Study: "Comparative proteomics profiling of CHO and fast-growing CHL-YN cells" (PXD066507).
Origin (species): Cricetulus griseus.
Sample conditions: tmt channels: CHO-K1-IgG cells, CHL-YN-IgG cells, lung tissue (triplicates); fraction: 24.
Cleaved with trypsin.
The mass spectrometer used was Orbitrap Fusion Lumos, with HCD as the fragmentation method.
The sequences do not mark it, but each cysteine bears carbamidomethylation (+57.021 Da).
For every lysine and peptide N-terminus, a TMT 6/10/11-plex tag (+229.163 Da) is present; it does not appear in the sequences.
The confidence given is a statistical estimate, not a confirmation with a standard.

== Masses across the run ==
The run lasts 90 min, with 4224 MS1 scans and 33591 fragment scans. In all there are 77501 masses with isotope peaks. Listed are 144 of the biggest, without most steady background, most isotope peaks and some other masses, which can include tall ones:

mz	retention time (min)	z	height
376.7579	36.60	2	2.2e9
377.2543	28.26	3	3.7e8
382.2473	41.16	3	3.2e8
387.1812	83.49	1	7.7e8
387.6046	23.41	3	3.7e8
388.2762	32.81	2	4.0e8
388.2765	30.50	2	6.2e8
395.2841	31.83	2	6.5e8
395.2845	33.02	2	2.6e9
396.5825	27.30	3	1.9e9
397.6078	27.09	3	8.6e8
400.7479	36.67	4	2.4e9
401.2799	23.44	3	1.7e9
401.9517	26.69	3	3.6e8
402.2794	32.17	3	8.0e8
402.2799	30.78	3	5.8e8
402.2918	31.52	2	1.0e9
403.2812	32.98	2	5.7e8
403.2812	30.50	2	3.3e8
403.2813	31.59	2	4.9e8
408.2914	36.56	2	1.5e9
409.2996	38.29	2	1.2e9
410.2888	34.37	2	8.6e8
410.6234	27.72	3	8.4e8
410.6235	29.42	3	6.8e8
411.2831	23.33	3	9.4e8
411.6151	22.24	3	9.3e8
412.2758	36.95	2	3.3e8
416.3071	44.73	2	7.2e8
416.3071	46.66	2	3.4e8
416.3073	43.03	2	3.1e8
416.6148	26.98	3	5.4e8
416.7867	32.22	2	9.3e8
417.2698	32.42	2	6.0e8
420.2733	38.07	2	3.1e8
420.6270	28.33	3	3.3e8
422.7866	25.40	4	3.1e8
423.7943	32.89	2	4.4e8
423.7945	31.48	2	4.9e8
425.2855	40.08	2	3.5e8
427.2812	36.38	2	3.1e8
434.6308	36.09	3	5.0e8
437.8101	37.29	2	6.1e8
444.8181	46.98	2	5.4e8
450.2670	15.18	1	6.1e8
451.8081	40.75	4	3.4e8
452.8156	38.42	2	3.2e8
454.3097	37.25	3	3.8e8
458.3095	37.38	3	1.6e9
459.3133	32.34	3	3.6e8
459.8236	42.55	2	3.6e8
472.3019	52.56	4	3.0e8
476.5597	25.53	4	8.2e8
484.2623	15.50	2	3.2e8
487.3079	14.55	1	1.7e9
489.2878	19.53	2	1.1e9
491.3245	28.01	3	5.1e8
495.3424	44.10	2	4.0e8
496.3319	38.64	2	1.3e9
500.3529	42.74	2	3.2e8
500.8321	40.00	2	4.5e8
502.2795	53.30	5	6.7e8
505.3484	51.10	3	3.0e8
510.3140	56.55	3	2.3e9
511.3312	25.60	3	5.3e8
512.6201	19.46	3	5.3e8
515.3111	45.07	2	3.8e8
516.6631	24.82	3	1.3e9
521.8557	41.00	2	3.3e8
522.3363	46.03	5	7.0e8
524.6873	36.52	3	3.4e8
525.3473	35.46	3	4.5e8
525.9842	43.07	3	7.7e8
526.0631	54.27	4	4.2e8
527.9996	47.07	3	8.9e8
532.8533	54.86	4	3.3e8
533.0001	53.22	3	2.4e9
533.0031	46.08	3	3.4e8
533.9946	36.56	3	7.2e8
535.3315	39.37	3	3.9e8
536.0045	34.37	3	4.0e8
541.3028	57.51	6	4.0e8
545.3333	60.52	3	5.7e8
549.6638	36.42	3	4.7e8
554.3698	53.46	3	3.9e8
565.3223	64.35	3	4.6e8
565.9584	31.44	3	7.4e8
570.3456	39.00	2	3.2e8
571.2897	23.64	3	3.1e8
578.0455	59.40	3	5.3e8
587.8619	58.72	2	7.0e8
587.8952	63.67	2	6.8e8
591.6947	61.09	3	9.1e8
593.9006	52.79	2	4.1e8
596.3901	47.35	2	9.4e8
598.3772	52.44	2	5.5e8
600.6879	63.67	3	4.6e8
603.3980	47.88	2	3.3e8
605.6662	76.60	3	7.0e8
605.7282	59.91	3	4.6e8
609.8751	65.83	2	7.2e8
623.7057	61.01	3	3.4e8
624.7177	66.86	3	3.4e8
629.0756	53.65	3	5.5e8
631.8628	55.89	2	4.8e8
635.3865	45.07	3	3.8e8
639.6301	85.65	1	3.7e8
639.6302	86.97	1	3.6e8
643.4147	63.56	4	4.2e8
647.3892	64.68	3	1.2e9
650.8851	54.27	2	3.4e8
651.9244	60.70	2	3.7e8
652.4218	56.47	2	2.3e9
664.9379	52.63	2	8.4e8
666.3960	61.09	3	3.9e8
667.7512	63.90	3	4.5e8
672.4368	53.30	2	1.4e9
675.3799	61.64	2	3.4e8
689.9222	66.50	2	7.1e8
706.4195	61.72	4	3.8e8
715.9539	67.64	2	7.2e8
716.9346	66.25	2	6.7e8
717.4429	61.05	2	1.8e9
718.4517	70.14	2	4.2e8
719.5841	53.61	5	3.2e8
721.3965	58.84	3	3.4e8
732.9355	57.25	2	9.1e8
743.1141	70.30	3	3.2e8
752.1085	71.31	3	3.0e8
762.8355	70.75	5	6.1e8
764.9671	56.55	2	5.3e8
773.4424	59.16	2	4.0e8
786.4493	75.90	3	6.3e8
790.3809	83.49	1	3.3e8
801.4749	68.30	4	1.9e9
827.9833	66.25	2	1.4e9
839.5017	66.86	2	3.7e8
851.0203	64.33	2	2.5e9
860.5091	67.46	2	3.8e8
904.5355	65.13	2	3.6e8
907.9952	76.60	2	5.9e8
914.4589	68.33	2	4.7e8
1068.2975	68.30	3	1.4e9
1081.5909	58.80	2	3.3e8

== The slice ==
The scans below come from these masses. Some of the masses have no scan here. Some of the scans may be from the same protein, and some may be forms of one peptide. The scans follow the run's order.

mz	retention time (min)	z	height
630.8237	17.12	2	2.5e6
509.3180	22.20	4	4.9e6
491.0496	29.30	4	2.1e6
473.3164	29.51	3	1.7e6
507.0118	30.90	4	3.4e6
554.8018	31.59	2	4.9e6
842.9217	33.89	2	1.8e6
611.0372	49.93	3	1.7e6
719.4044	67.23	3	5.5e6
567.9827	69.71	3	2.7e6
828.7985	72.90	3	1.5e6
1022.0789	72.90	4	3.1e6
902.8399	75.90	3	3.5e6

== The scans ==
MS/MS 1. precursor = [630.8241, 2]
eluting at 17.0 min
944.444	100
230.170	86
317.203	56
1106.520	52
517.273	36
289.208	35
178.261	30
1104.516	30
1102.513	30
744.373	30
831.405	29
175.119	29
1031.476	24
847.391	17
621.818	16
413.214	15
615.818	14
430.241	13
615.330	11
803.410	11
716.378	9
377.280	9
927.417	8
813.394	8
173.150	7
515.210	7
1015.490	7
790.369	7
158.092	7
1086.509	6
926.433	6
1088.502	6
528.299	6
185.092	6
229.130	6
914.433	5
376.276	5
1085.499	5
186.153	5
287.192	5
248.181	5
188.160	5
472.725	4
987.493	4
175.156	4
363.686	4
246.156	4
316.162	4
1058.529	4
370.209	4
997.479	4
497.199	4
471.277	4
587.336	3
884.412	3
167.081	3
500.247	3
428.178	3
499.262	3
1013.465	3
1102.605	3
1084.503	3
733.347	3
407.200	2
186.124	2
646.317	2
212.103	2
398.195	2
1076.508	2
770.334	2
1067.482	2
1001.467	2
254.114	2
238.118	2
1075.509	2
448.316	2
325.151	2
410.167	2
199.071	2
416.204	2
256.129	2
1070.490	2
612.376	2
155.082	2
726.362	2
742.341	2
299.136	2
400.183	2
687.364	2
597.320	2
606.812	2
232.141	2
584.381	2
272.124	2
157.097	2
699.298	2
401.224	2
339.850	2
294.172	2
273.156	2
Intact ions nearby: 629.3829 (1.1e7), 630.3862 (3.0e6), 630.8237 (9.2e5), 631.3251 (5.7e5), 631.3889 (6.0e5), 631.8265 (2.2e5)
Assignment: SPGGSESPSAR, probability 0.99
Peak annotations:
155.082  internal PG
157.097  internal SP-CO
158.092  y1-NH3
167.081  internal SP-H2O
175.119  y1
185.092  internal SP
212.103  internal PGG
229.130  y2-NH3
230.170  intact tag
238.118  internal PSA-H2O
246.156  y2
254.114  internal SPS-H2O
256.129  internal PSA
272.124  internal SPS
289.208  a1
299.136  internal PGGS
316.162  y3-NH3
317.203  b1
413.214  y4-NH3
428.178  internal PGGSE
430.241  y4
471.277  b3
472.725  y10²⁺
499.262  y5-H2O
500.247  y5-NH3
515.210  internal PGGSES
517.273  y5
528.299  b4
587.336  a5
597.320  b5-H2O
615.330  b5
621.818  precursor-H2O²⁺
646.317  y6
716.378  a6
726.362  b6-H2O
733.347  y7
744.373  b6
790.369  y8
803.410  a7
813.394  b7-H2O
831.405  b7
847.391  y9
926.433  y10-H2O
927.417  y10-NH3
944.444  y10
987.493  a9
997.479  b9-H2O
1015.490  b9

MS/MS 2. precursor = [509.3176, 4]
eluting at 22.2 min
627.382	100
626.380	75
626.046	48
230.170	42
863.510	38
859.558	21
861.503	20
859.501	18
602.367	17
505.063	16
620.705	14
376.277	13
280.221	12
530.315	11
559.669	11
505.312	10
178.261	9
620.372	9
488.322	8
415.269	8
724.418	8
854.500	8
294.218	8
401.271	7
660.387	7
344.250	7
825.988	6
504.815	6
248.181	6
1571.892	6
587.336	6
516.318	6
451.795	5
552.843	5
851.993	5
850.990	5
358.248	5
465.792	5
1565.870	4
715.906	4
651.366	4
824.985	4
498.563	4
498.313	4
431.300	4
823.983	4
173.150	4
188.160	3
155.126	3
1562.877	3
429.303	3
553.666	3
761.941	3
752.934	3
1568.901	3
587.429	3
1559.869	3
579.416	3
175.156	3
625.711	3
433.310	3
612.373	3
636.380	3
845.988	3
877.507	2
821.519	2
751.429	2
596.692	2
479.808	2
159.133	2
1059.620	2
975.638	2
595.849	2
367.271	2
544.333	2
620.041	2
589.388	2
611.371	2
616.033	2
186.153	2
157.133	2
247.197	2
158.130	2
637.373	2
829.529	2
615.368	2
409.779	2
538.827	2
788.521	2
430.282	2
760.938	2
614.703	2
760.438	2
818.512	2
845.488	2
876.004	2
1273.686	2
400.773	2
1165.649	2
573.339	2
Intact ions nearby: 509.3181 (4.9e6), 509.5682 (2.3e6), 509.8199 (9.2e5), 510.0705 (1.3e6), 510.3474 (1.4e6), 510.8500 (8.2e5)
Assignment: KQNTENQKK, probability 0.99
Peak annotations:
230.170  intact tag
294.218  b1²⁺
358.248  b2²⁺
367.271  y2²⁺
376.277  y1
415.269  b3²⁺
431.300  y3²⁺
465.792  b4²⁺
479.808  y4-NH3²⁺
488.322  y4²⁺
504.815  precursor-H2O⁴⁺
505.063  precursor-NH3⁴⁺
505.312  precursor-NH3⁴⁺ isotope
530.315  b5²⁺
544.333  y5-NH3²⁺
552.843  y5²⁺
553.666  b8³⁺
587.336  b6²⁺
587.429  b1
651.366  b7²⁺
660.387  y7²⁺
715.906  y8-NH3²⁺
724.418  y8²⁺
829.529  b3
975.638  y4
1059.620  b5

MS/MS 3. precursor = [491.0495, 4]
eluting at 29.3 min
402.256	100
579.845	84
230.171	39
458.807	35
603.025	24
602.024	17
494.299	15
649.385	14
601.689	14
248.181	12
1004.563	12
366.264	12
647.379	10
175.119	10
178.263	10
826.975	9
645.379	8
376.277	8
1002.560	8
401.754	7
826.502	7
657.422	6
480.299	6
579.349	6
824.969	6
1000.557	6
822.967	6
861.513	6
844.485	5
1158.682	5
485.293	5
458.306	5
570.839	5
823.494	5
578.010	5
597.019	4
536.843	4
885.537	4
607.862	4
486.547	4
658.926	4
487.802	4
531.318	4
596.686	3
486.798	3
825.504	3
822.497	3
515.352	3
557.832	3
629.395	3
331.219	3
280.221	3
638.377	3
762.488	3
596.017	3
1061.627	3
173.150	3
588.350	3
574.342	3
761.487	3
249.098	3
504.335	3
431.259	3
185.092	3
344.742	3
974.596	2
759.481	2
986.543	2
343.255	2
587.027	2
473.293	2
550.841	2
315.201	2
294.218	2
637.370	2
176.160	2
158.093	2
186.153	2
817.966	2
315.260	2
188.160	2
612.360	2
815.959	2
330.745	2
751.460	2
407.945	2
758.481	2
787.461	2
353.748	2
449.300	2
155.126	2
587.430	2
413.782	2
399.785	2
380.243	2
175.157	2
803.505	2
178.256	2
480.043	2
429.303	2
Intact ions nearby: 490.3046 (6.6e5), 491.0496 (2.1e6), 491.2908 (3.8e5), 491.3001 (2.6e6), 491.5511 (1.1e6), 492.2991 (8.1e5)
Assignment: TKDPSLGGTNKR, probability 0.99
Peak annotations:
158.093  y1-NH3
175.119  y1
185.092  internal PS
230.171  intact tag
315.201  y3-NH3²⁺
331.219  b1
344.742  b2²⁺
402.256  b3²⁺
431.259  y6²⁺
473.293  internal KD
485.293  b5-H2O²⁺
486.547  precursor-H2O⁴⁺
486.798  precursor-NH3⁴⁺
487.802  y7²⁺
494.299  b5²⁺
515.352  y2-NH3
531.318  y8²⁺
550.841  b6²⁺
570.839  b7-NH3²⁺
579.349  b7²⁺
579.845  y9²⁺
607.862  b8²⁺
629.395  y3-NH3
649.385  b9-H2O²⁺
787.461  y5-NH3
803.505  b3
844.485  y6-NH3
861.513  y6
974.596  y7
1061.627  y8
1158.682  y9

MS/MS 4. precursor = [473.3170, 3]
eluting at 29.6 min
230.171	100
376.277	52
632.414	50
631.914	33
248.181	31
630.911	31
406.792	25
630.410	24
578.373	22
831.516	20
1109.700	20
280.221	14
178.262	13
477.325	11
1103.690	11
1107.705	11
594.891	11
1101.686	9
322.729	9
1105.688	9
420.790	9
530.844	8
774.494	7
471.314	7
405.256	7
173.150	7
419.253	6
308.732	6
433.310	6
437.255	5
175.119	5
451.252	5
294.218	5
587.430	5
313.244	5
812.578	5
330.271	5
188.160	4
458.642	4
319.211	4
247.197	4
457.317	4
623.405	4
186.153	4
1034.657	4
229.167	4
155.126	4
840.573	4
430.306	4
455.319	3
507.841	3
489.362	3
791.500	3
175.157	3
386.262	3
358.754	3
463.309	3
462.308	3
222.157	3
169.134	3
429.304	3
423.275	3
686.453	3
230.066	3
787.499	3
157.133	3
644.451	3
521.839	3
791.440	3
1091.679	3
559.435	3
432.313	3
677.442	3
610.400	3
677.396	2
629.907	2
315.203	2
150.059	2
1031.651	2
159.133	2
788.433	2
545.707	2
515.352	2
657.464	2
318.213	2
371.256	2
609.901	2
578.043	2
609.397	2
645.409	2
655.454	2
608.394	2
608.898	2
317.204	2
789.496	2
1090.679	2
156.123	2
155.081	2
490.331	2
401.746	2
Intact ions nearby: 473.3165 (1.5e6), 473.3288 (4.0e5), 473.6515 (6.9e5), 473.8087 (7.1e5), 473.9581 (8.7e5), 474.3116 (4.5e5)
Assignment: KGPVTTK, probability 0.99
Peak annotations:
230.171  intact tag
294.218  b1²⁺
322.729  b2²⁺
371.256  b3²⁺
376.277  y1
420.790  b4²⁺
462.308  b5-H2O²⁺
471.314  b5²⁺
477.325  y2
521.839  b6²⁺
559.435  a1
578.373  y3
587.430  b1
644.451  b2
677.442  y4
774.494  y5
812.578  a4
831.516  y6
840.573  b4

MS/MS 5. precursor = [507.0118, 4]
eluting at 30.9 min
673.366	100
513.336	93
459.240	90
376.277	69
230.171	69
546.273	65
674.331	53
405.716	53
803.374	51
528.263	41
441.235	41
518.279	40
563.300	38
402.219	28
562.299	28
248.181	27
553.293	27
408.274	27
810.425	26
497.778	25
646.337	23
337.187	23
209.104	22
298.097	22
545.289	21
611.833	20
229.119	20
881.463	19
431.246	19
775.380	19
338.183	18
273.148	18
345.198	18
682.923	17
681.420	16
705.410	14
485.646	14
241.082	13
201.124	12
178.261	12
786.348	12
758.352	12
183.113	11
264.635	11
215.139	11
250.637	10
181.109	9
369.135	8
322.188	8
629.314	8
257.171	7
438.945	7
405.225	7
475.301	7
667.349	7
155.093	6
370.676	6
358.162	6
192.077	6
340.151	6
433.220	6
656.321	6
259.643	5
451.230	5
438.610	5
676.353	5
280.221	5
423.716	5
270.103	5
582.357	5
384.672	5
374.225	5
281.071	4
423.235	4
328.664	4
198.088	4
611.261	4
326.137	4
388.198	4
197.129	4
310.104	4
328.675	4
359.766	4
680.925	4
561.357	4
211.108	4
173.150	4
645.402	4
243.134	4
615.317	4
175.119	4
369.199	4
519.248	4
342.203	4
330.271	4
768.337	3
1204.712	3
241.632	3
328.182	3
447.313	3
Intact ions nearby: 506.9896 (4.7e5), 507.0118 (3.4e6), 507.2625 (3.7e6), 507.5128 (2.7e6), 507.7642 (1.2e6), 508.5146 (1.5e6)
Assignment: DGGSQEVEIAHCHK, probability 0.99
Peak annotations:
181.109  internal AH-CO
201.124  internal EV-CO
209.104  internal AH
211.108  internal EV-H2O
215.139  internal EI-CO
229.119  internal EV
230.171  intact tag
243.134  internal EI
257.171  y2²⁺
270.103  internal HC-CO
298.097  internal HC
322.188  internal IAH
328.675  y3-NH3²⁺
337.187  y3²⁺
340.151  internal EVE-H2O
342.203  internal VEI
345.198  b1
358.162  internal EVE
369.135  internal AHC
374.225  a2
376.277  y1
402.219  b2
405.716  y4²⁺
431.246  a3
441.235  y5²⁺
451.230  internal EIAH
459.240  b3
497.778  y6²⁺
513.336  y2
518.279  a4
528.263  b4-H2O
546.273  b4
553.293  y7-H2O²⁺
562.299  y7²⁺
611.833  y8²⁺
646.337  a5
656.321  b5-H2O
667.349  y9-H2O²⁺
673.366  y3
674.331  b5
676.353  y9²⁺
775.380  y11-NH3²⁺
786.348  b6-NH3
803.374  b6
810.425  y4
881.463  y5

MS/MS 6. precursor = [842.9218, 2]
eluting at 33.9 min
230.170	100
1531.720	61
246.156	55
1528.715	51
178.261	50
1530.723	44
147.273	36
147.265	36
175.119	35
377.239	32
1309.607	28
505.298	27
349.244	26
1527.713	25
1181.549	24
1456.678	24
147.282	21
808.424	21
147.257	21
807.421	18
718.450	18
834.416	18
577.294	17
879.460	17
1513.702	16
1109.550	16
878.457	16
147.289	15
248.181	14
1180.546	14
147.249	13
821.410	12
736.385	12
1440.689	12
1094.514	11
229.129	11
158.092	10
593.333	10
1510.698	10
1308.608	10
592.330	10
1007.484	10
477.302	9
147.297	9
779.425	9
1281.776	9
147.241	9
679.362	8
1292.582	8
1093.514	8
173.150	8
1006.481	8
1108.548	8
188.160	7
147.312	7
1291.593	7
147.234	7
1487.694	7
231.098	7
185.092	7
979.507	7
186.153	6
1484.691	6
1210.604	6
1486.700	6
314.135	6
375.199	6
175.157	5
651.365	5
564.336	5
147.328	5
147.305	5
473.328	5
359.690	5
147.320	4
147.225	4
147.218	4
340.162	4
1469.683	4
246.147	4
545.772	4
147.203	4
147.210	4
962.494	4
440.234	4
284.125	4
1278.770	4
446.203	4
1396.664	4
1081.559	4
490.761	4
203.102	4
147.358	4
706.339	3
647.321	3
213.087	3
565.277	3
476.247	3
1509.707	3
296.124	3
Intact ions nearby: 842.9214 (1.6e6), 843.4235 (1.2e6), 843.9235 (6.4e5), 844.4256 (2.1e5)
Assignment: FQSSGAATETTEAR, probability 0.99
Peak annotations:
158.092  y1-NH3
175.119  y1
229.129  y2-NH3
230.170  intact tag
246.156  y2
349.244  a1
375.199  y3
377.239  b1
476.247  y4
477.302  a2
505.298  b2
564.336  a3
577.294  y5
592.330  b3
651.365  a4
679.362  b4
706.339  y6
736.385  b5
779.425  a6
807.421  b6
834.416  precursor-NH3²⁺
878.457  b7
879.460  b7 isotope
979.507  b8
1006.481  y10
1007.484  y10 isotope
1093.514  y11
1108.548  b9
1180.546  y12
1308.608  y13

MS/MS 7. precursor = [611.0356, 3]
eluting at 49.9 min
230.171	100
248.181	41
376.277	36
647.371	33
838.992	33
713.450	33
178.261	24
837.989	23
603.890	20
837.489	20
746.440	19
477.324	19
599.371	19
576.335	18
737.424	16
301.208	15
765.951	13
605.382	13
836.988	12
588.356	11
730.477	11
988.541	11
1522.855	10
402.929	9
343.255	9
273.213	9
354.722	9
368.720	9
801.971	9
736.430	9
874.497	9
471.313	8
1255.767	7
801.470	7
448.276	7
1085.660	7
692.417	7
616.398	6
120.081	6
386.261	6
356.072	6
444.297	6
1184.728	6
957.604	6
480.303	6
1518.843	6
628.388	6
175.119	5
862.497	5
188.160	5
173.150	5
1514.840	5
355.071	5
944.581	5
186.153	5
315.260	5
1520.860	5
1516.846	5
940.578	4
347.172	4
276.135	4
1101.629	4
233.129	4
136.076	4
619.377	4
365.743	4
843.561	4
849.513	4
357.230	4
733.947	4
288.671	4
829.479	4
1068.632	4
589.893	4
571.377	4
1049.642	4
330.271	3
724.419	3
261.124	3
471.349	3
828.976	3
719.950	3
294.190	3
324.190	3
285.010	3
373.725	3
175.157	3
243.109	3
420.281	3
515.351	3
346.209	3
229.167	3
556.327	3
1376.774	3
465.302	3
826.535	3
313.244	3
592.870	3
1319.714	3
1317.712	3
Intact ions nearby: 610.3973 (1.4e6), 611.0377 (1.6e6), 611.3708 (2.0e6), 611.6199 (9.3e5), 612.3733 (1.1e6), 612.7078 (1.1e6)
Assignment: AFQAVQNLPTRK, probability 0.99
Peak annotations:
120.081  F immonium
230.171  intact tag
273.213  a1
301.208  b1
347.172  internal FQA
357.230  y4-NH3²⁺
365.743  y4²⁺
376.277  y1
420.281  a2
448.276  b2
515.351  y2-NH3
576.335  b3
592.870  y8²⁺
616.398  y3-NH3
619.377  y9-H2O²⁺
628.388  y9²⁺
647.371  b4
692.417  y10²⁺
713.450  y4-NH3
730.477  y4
746.440  b5
765.951  y11²⁺
826.535  y5-NH3
843.561  y5
874.497  b6
940.578  y6-NH3
957.604  y6
988.541  b7
1068.632  y7-NH3
1085.660  y7
1101.629  b8
1184.728  y8
1255.767  y9

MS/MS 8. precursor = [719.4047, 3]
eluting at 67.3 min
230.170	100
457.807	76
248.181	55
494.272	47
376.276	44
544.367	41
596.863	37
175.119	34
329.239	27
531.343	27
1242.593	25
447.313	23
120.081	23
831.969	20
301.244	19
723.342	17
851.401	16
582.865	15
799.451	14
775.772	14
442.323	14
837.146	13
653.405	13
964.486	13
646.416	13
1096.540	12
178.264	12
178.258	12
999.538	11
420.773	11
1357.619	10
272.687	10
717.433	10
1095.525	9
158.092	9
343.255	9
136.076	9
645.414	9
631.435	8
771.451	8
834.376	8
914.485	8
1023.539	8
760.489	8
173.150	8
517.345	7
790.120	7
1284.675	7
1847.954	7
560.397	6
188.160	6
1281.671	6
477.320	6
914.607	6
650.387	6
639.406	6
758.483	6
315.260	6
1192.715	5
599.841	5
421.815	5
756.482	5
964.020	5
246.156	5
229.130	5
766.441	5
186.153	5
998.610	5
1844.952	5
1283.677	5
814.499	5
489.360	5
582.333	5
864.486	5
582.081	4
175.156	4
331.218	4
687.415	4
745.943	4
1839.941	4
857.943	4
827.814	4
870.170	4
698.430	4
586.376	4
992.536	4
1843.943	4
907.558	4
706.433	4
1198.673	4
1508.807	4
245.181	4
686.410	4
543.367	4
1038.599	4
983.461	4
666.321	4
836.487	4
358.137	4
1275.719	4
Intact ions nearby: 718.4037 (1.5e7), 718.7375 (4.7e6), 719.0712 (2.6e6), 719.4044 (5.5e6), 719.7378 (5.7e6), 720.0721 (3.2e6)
Assignment: VIKDFMIQGGDFTAR, probability 0.99
Peak annotations:
120.081  F immonium
158.092  y1-NH3
175.119  y1
229.130  y2-NH3
230.170  intact tag
246.156  y2
301.244  a1
329.239  b1
358.137  internal QGGD
442.323  b2
457.807  b4²⁺
494.272  y4
531.343  b5²⁺
586.376  internal IKD
596.863  b6²⁺
653.405  b7²⁺
666.321  y6
717.433  b8²⁺
723.342  y7
745.943  b9²⁺
831.969  b11²⁺
834.376  y8-NH3
851.401  y8
857.943  y13²⁺
914.485  y14²⁺
914.607  b4
964.486  y9
1095.525  y10
1192.715  b6
1242.593  y11
1357.619  y12

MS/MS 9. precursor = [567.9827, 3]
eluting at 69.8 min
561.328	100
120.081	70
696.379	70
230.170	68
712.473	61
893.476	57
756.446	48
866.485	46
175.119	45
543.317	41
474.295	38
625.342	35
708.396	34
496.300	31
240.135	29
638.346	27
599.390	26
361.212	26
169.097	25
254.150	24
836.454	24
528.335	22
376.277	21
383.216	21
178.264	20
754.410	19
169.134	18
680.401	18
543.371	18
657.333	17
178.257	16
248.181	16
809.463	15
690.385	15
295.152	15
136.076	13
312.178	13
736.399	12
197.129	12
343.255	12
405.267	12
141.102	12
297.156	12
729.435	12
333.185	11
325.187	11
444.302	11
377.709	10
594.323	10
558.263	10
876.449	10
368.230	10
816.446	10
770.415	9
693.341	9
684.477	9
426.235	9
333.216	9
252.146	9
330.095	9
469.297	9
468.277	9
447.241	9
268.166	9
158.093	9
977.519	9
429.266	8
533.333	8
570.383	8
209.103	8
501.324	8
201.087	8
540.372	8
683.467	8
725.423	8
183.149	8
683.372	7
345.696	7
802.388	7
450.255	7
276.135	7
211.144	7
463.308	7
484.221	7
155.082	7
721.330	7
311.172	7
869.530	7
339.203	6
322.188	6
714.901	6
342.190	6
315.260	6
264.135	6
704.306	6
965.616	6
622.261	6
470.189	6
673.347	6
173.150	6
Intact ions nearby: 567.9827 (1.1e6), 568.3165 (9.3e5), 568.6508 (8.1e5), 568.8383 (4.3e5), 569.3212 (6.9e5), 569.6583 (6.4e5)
Assignment: MLSFQGLAELAHR, probability 0.99
Peak annotations:
120.081  F immonium
158.093  y1-NH3
175.119  y1
201.087  internal AE
209.103  internal AH
230.170  intact tag
276.135  internal FQ
295.152  y2-NH3
312.178  y2
322.188  internal LAH
333.216  a1
361.212  b1
383.216  y3
474.295  b2
496.300  y4
533.333  a3
543.317  b3-H2O
561.328  b3
625.342  y5
680.401  a4
690.385  b4-H2O
696.379  y6
708.396  b4
809.463  y7
836.454  b5
866.485  y8
876.449  b6-NH3
893.476  b6
977.519  y9-NH3

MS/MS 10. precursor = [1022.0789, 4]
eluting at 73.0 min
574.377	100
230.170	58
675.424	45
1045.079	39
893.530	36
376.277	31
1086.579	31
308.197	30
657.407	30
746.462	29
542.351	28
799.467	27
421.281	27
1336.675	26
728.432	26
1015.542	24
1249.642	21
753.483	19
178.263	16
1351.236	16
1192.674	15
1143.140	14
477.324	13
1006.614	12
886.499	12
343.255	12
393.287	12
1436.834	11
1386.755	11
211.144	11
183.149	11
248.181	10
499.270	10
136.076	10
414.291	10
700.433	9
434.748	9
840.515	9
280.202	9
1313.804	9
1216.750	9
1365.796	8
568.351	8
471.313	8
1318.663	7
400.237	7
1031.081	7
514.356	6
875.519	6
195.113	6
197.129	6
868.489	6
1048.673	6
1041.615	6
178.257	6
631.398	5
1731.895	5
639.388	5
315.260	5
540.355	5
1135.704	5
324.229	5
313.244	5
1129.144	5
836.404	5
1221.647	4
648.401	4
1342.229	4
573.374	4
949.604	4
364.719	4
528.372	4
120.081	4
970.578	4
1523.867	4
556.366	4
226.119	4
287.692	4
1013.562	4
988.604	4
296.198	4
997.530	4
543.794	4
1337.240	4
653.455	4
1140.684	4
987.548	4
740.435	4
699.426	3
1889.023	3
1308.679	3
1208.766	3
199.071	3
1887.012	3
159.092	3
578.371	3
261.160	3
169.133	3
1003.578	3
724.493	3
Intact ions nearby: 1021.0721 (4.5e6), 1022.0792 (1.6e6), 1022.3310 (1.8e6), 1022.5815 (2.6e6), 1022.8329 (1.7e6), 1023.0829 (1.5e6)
Assignment: LAGAWASEAYSPQGLKPVVSTEAPPIIFATPTK, probability 0.99
Peak annotations:
120.081  F immonium
136.076  Y immonium
159.092  W immonium
169.133  internal PV-CO
183.149  internal PI-CO
195.113  internal PP
197.129  internal PV
211.144  internal PI
226.119  internal PQ
230.170  intact tag
261.160  internal IF
287.692  y3²⁺
296.198  internal PVV
308.197  internal PPI
315.260  a1
324.229  internal PII
343.255  b1
376.277  y1
414.291  b2
421.281  internal PPII
471.313  b3
477.324  y2
514.356  a4
528.372  internal GLK
542.351  b4
556.366  y3-H2O
568.351  internal PPIIF
574.377  y3
639.388  internal PPIIFA
648.401  y10-H2O²⁺
653.455  internal KPVV
657.407  y10²⁺
675.424  y4
700.433  a5
728.432  b5
746.462  y5
753.483  internal PQGLK
799.467  b6
868.489  b7-H2O
875.519  y6-H2O
886.499  b7
893.530  y6
987.548  a8
988.604  y7-H2O
997.530  b8-H2O
1006.614  y7
1015.542  b8
1045.079  b16²⁺
1086.579  b9
1143.140  b18²⁺
1192.674  b19²⁺
1216.750  y9
1221.647  a10
1249.642  b10
1308.679  a11
1313.804  y10
1318.663  b11-H2O
1336.675  b11
1342.229  b22-H2O²⁺
1351.236  b22²⁺
1386.755  b23²⁺
1731.895  b15

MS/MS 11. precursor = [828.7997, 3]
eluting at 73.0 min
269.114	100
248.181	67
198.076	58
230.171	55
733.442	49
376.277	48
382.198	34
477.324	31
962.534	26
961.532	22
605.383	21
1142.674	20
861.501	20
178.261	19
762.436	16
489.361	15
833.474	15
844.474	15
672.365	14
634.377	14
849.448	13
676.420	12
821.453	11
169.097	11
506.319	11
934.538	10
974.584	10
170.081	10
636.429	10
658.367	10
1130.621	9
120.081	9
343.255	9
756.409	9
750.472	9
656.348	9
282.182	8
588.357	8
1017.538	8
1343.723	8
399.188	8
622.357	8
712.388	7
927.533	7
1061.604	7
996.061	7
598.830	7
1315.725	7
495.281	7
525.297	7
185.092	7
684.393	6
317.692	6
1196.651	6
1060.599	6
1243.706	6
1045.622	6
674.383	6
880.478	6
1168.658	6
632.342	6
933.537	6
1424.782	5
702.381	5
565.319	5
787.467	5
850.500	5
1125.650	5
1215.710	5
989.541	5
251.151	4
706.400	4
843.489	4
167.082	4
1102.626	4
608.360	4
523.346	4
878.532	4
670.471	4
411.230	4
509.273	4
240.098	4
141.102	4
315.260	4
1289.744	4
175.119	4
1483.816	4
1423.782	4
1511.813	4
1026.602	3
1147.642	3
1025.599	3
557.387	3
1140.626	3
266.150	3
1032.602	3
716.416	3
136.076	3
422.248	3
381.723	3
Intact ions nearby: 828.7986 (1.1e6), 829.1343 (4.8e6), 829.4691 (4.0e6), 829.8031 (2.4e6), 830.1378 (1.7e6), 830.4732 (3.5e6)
Assignment: LYQQAQVPSVDFQNFLK picked at isotope +1, probability 0.90
Peak annotations:
120.081  F immonium
136.076  Y immonium
230.171  intact tag
315.260  a1
343.255  b1
376.277  y1
399.188  internal PSVD
489.361  y2
506.319  b2
634.377  b3
636.429  y3
712.388  y10²⁺
733.442  y4-NH3
750.472  y4
762.436  b4
833.474  b5
861.501  y5-NH3
878.532  y5
933.537  a6
934.538  a6 isotope
961.532  b6
962.534  b6 isotope
989.541  y15²⁺
1025.599  y6
1026.602  y6 isotope
1032.602  a7
1060.599  b7
1061.604  b7 isotope
1140.626  y7
1423.782  y10
1424.782  y10 isotope

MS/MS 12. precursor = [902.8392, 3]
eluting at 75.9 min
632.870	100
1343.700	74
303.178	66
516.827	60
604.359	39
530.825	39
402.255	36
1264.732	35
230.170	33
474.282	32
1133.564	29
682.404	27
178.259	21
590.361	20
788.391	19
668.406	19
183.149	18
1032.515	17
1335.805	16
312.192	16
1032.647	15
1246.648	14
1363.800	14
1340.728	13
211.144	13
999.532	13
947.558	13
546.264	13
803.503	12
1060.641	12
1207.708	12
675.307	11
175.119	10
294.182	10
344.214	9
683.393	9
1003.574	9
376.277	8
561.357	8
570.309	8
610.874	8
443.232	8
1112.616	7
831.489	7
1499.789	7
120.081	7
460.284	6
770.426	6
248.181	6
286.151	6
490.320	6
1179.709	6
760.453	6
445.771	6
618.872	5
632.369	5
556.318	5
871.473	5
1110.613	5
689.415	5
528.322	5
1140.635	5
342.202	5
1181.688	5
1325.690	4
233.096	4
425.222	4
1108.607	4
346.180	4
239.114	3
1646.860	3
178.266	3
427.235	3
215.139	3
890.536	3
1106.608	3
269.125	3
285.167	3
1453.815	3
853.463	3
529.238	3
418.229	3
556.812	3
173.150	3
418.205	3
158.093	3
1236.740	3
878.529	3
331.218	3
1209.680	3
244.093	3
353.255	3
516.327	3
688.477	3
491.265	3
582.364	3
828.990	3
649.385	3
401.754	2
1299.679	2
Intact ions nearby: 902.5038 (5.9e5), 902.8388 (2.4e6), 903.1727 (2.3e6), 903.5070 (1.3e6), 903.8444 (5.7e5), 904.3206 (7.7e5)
Assignment: TKDSGLFGVPLTMLLEQDQR, probability 0.99
Peak annotations:
120.081  F immonium
158.093  y1-NH3
175.119  y1
183.149  internal PL-CO
211.144  internal PL
215.139  internal LT
230.170  intact tag
233.096  internal TM
244.093  internal QD
285.167  y2-H2O
286.151  y2-NH3
294.182  internal PLT-H2O
303.178  y2
312.192  internal PLT
331.218  b1
346.180  internal LTM
402.255  b3²⁺
418.205  y3
443.232  internal PLTM
445.771  b4²⁺
474.282  b5²⁺
529.238  y4-NH3
530.825  b6²⁺
546.264  y4
556.318  internal PLTML
604.359  b7²⁺
632.870  b8²⁺
675.307  y5
682.404  b9²⁺
688.477  b2
788.391  y6
803.503  b3
828.990  b12-H2O²⁺
871.473  y15-H2O²⁺
890.536  b4
947.558  b5
1032.515  y8
1032.647  a6
1060.641  b6
1133.564  y9
1179.709  a7
1207.708  b7
1236.740  a8
1246.648  y10
1264.732  b8
1325.690  y11-H2O
1335.805  a9
1343.700  y11
1363.800  b9
1499.789  y13
1646.860  y14
Likely also present: NPELSTQLIDIIHTAAAQANK/3 at m/z 902.85, with y1 376.277, y2 490.320, y3 561.357, b3 570.309, b4 683.393, y4 689.415, y5 760.453, b5 770.426, y6 831.489, b7 999.532, y8 1003.574, b8 1112.616, y9 1140.635, b10 1340.728, b11 1453.815

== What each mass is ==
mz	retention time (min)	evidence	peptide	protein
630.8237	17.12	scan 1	SPGGSESPSAR	Rho GTPase-activating protein 18 (A0A8C2LG22)
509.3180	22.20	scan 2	KQNTENQKK	Rho GTPase-activating protein 18 (A0A8C2LG22)
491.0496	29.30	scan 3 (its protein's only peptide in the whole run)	TKDPSLGGTNKR	Tut1 (rests on one peptide)
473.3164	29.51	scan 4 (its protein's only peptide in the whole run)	KGPVTTK	Ylpm1 (rests on one peptide)
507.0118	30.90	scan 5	DGGSQEVEIAHCHK	cAMP-dependent protein kinase type II-alpha regulatory subunit (A0A061I570)
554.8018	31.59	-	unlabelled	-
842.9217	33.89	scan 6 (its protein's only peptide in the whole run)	FQSSGAATETTEAR	Setd1a (rests on one peptide)
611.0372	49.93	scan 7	AFQAVQNLPTRK	Rho GTPase-activating protein 18 (A0A8C2LG22)
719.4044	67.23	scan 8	VIKDFMIQGGDFTAR	Ppic
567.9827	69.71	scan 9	MLSFQGLAELAHR	Ogt
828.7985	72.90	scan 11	LYQQAQVPSVDFQNFLK picked at isotope +1	-
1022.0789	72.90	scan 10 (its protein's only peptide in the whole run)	LAGAWASEAYSPQGLKPVVSTEAPPIIFATPTK	Cytochrome c oxidase subunit 7A2-like, mitochondrial (G3GV32) (rests on one peptide)
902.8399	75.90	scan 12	TKDSGLFGVPLTMLLEQDQR	Rho GTPase-activating protein 18 (A0A8C2LG22)

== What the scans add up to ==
- Scans 1, 2, 7 and 12: 4 peptides of Rho GTPase-activating protein 18 (LOC103158731, A0A8C2LG22). These scans cover residues 184-194, 319-338, 425-436 and 538-546 of its 666 residues.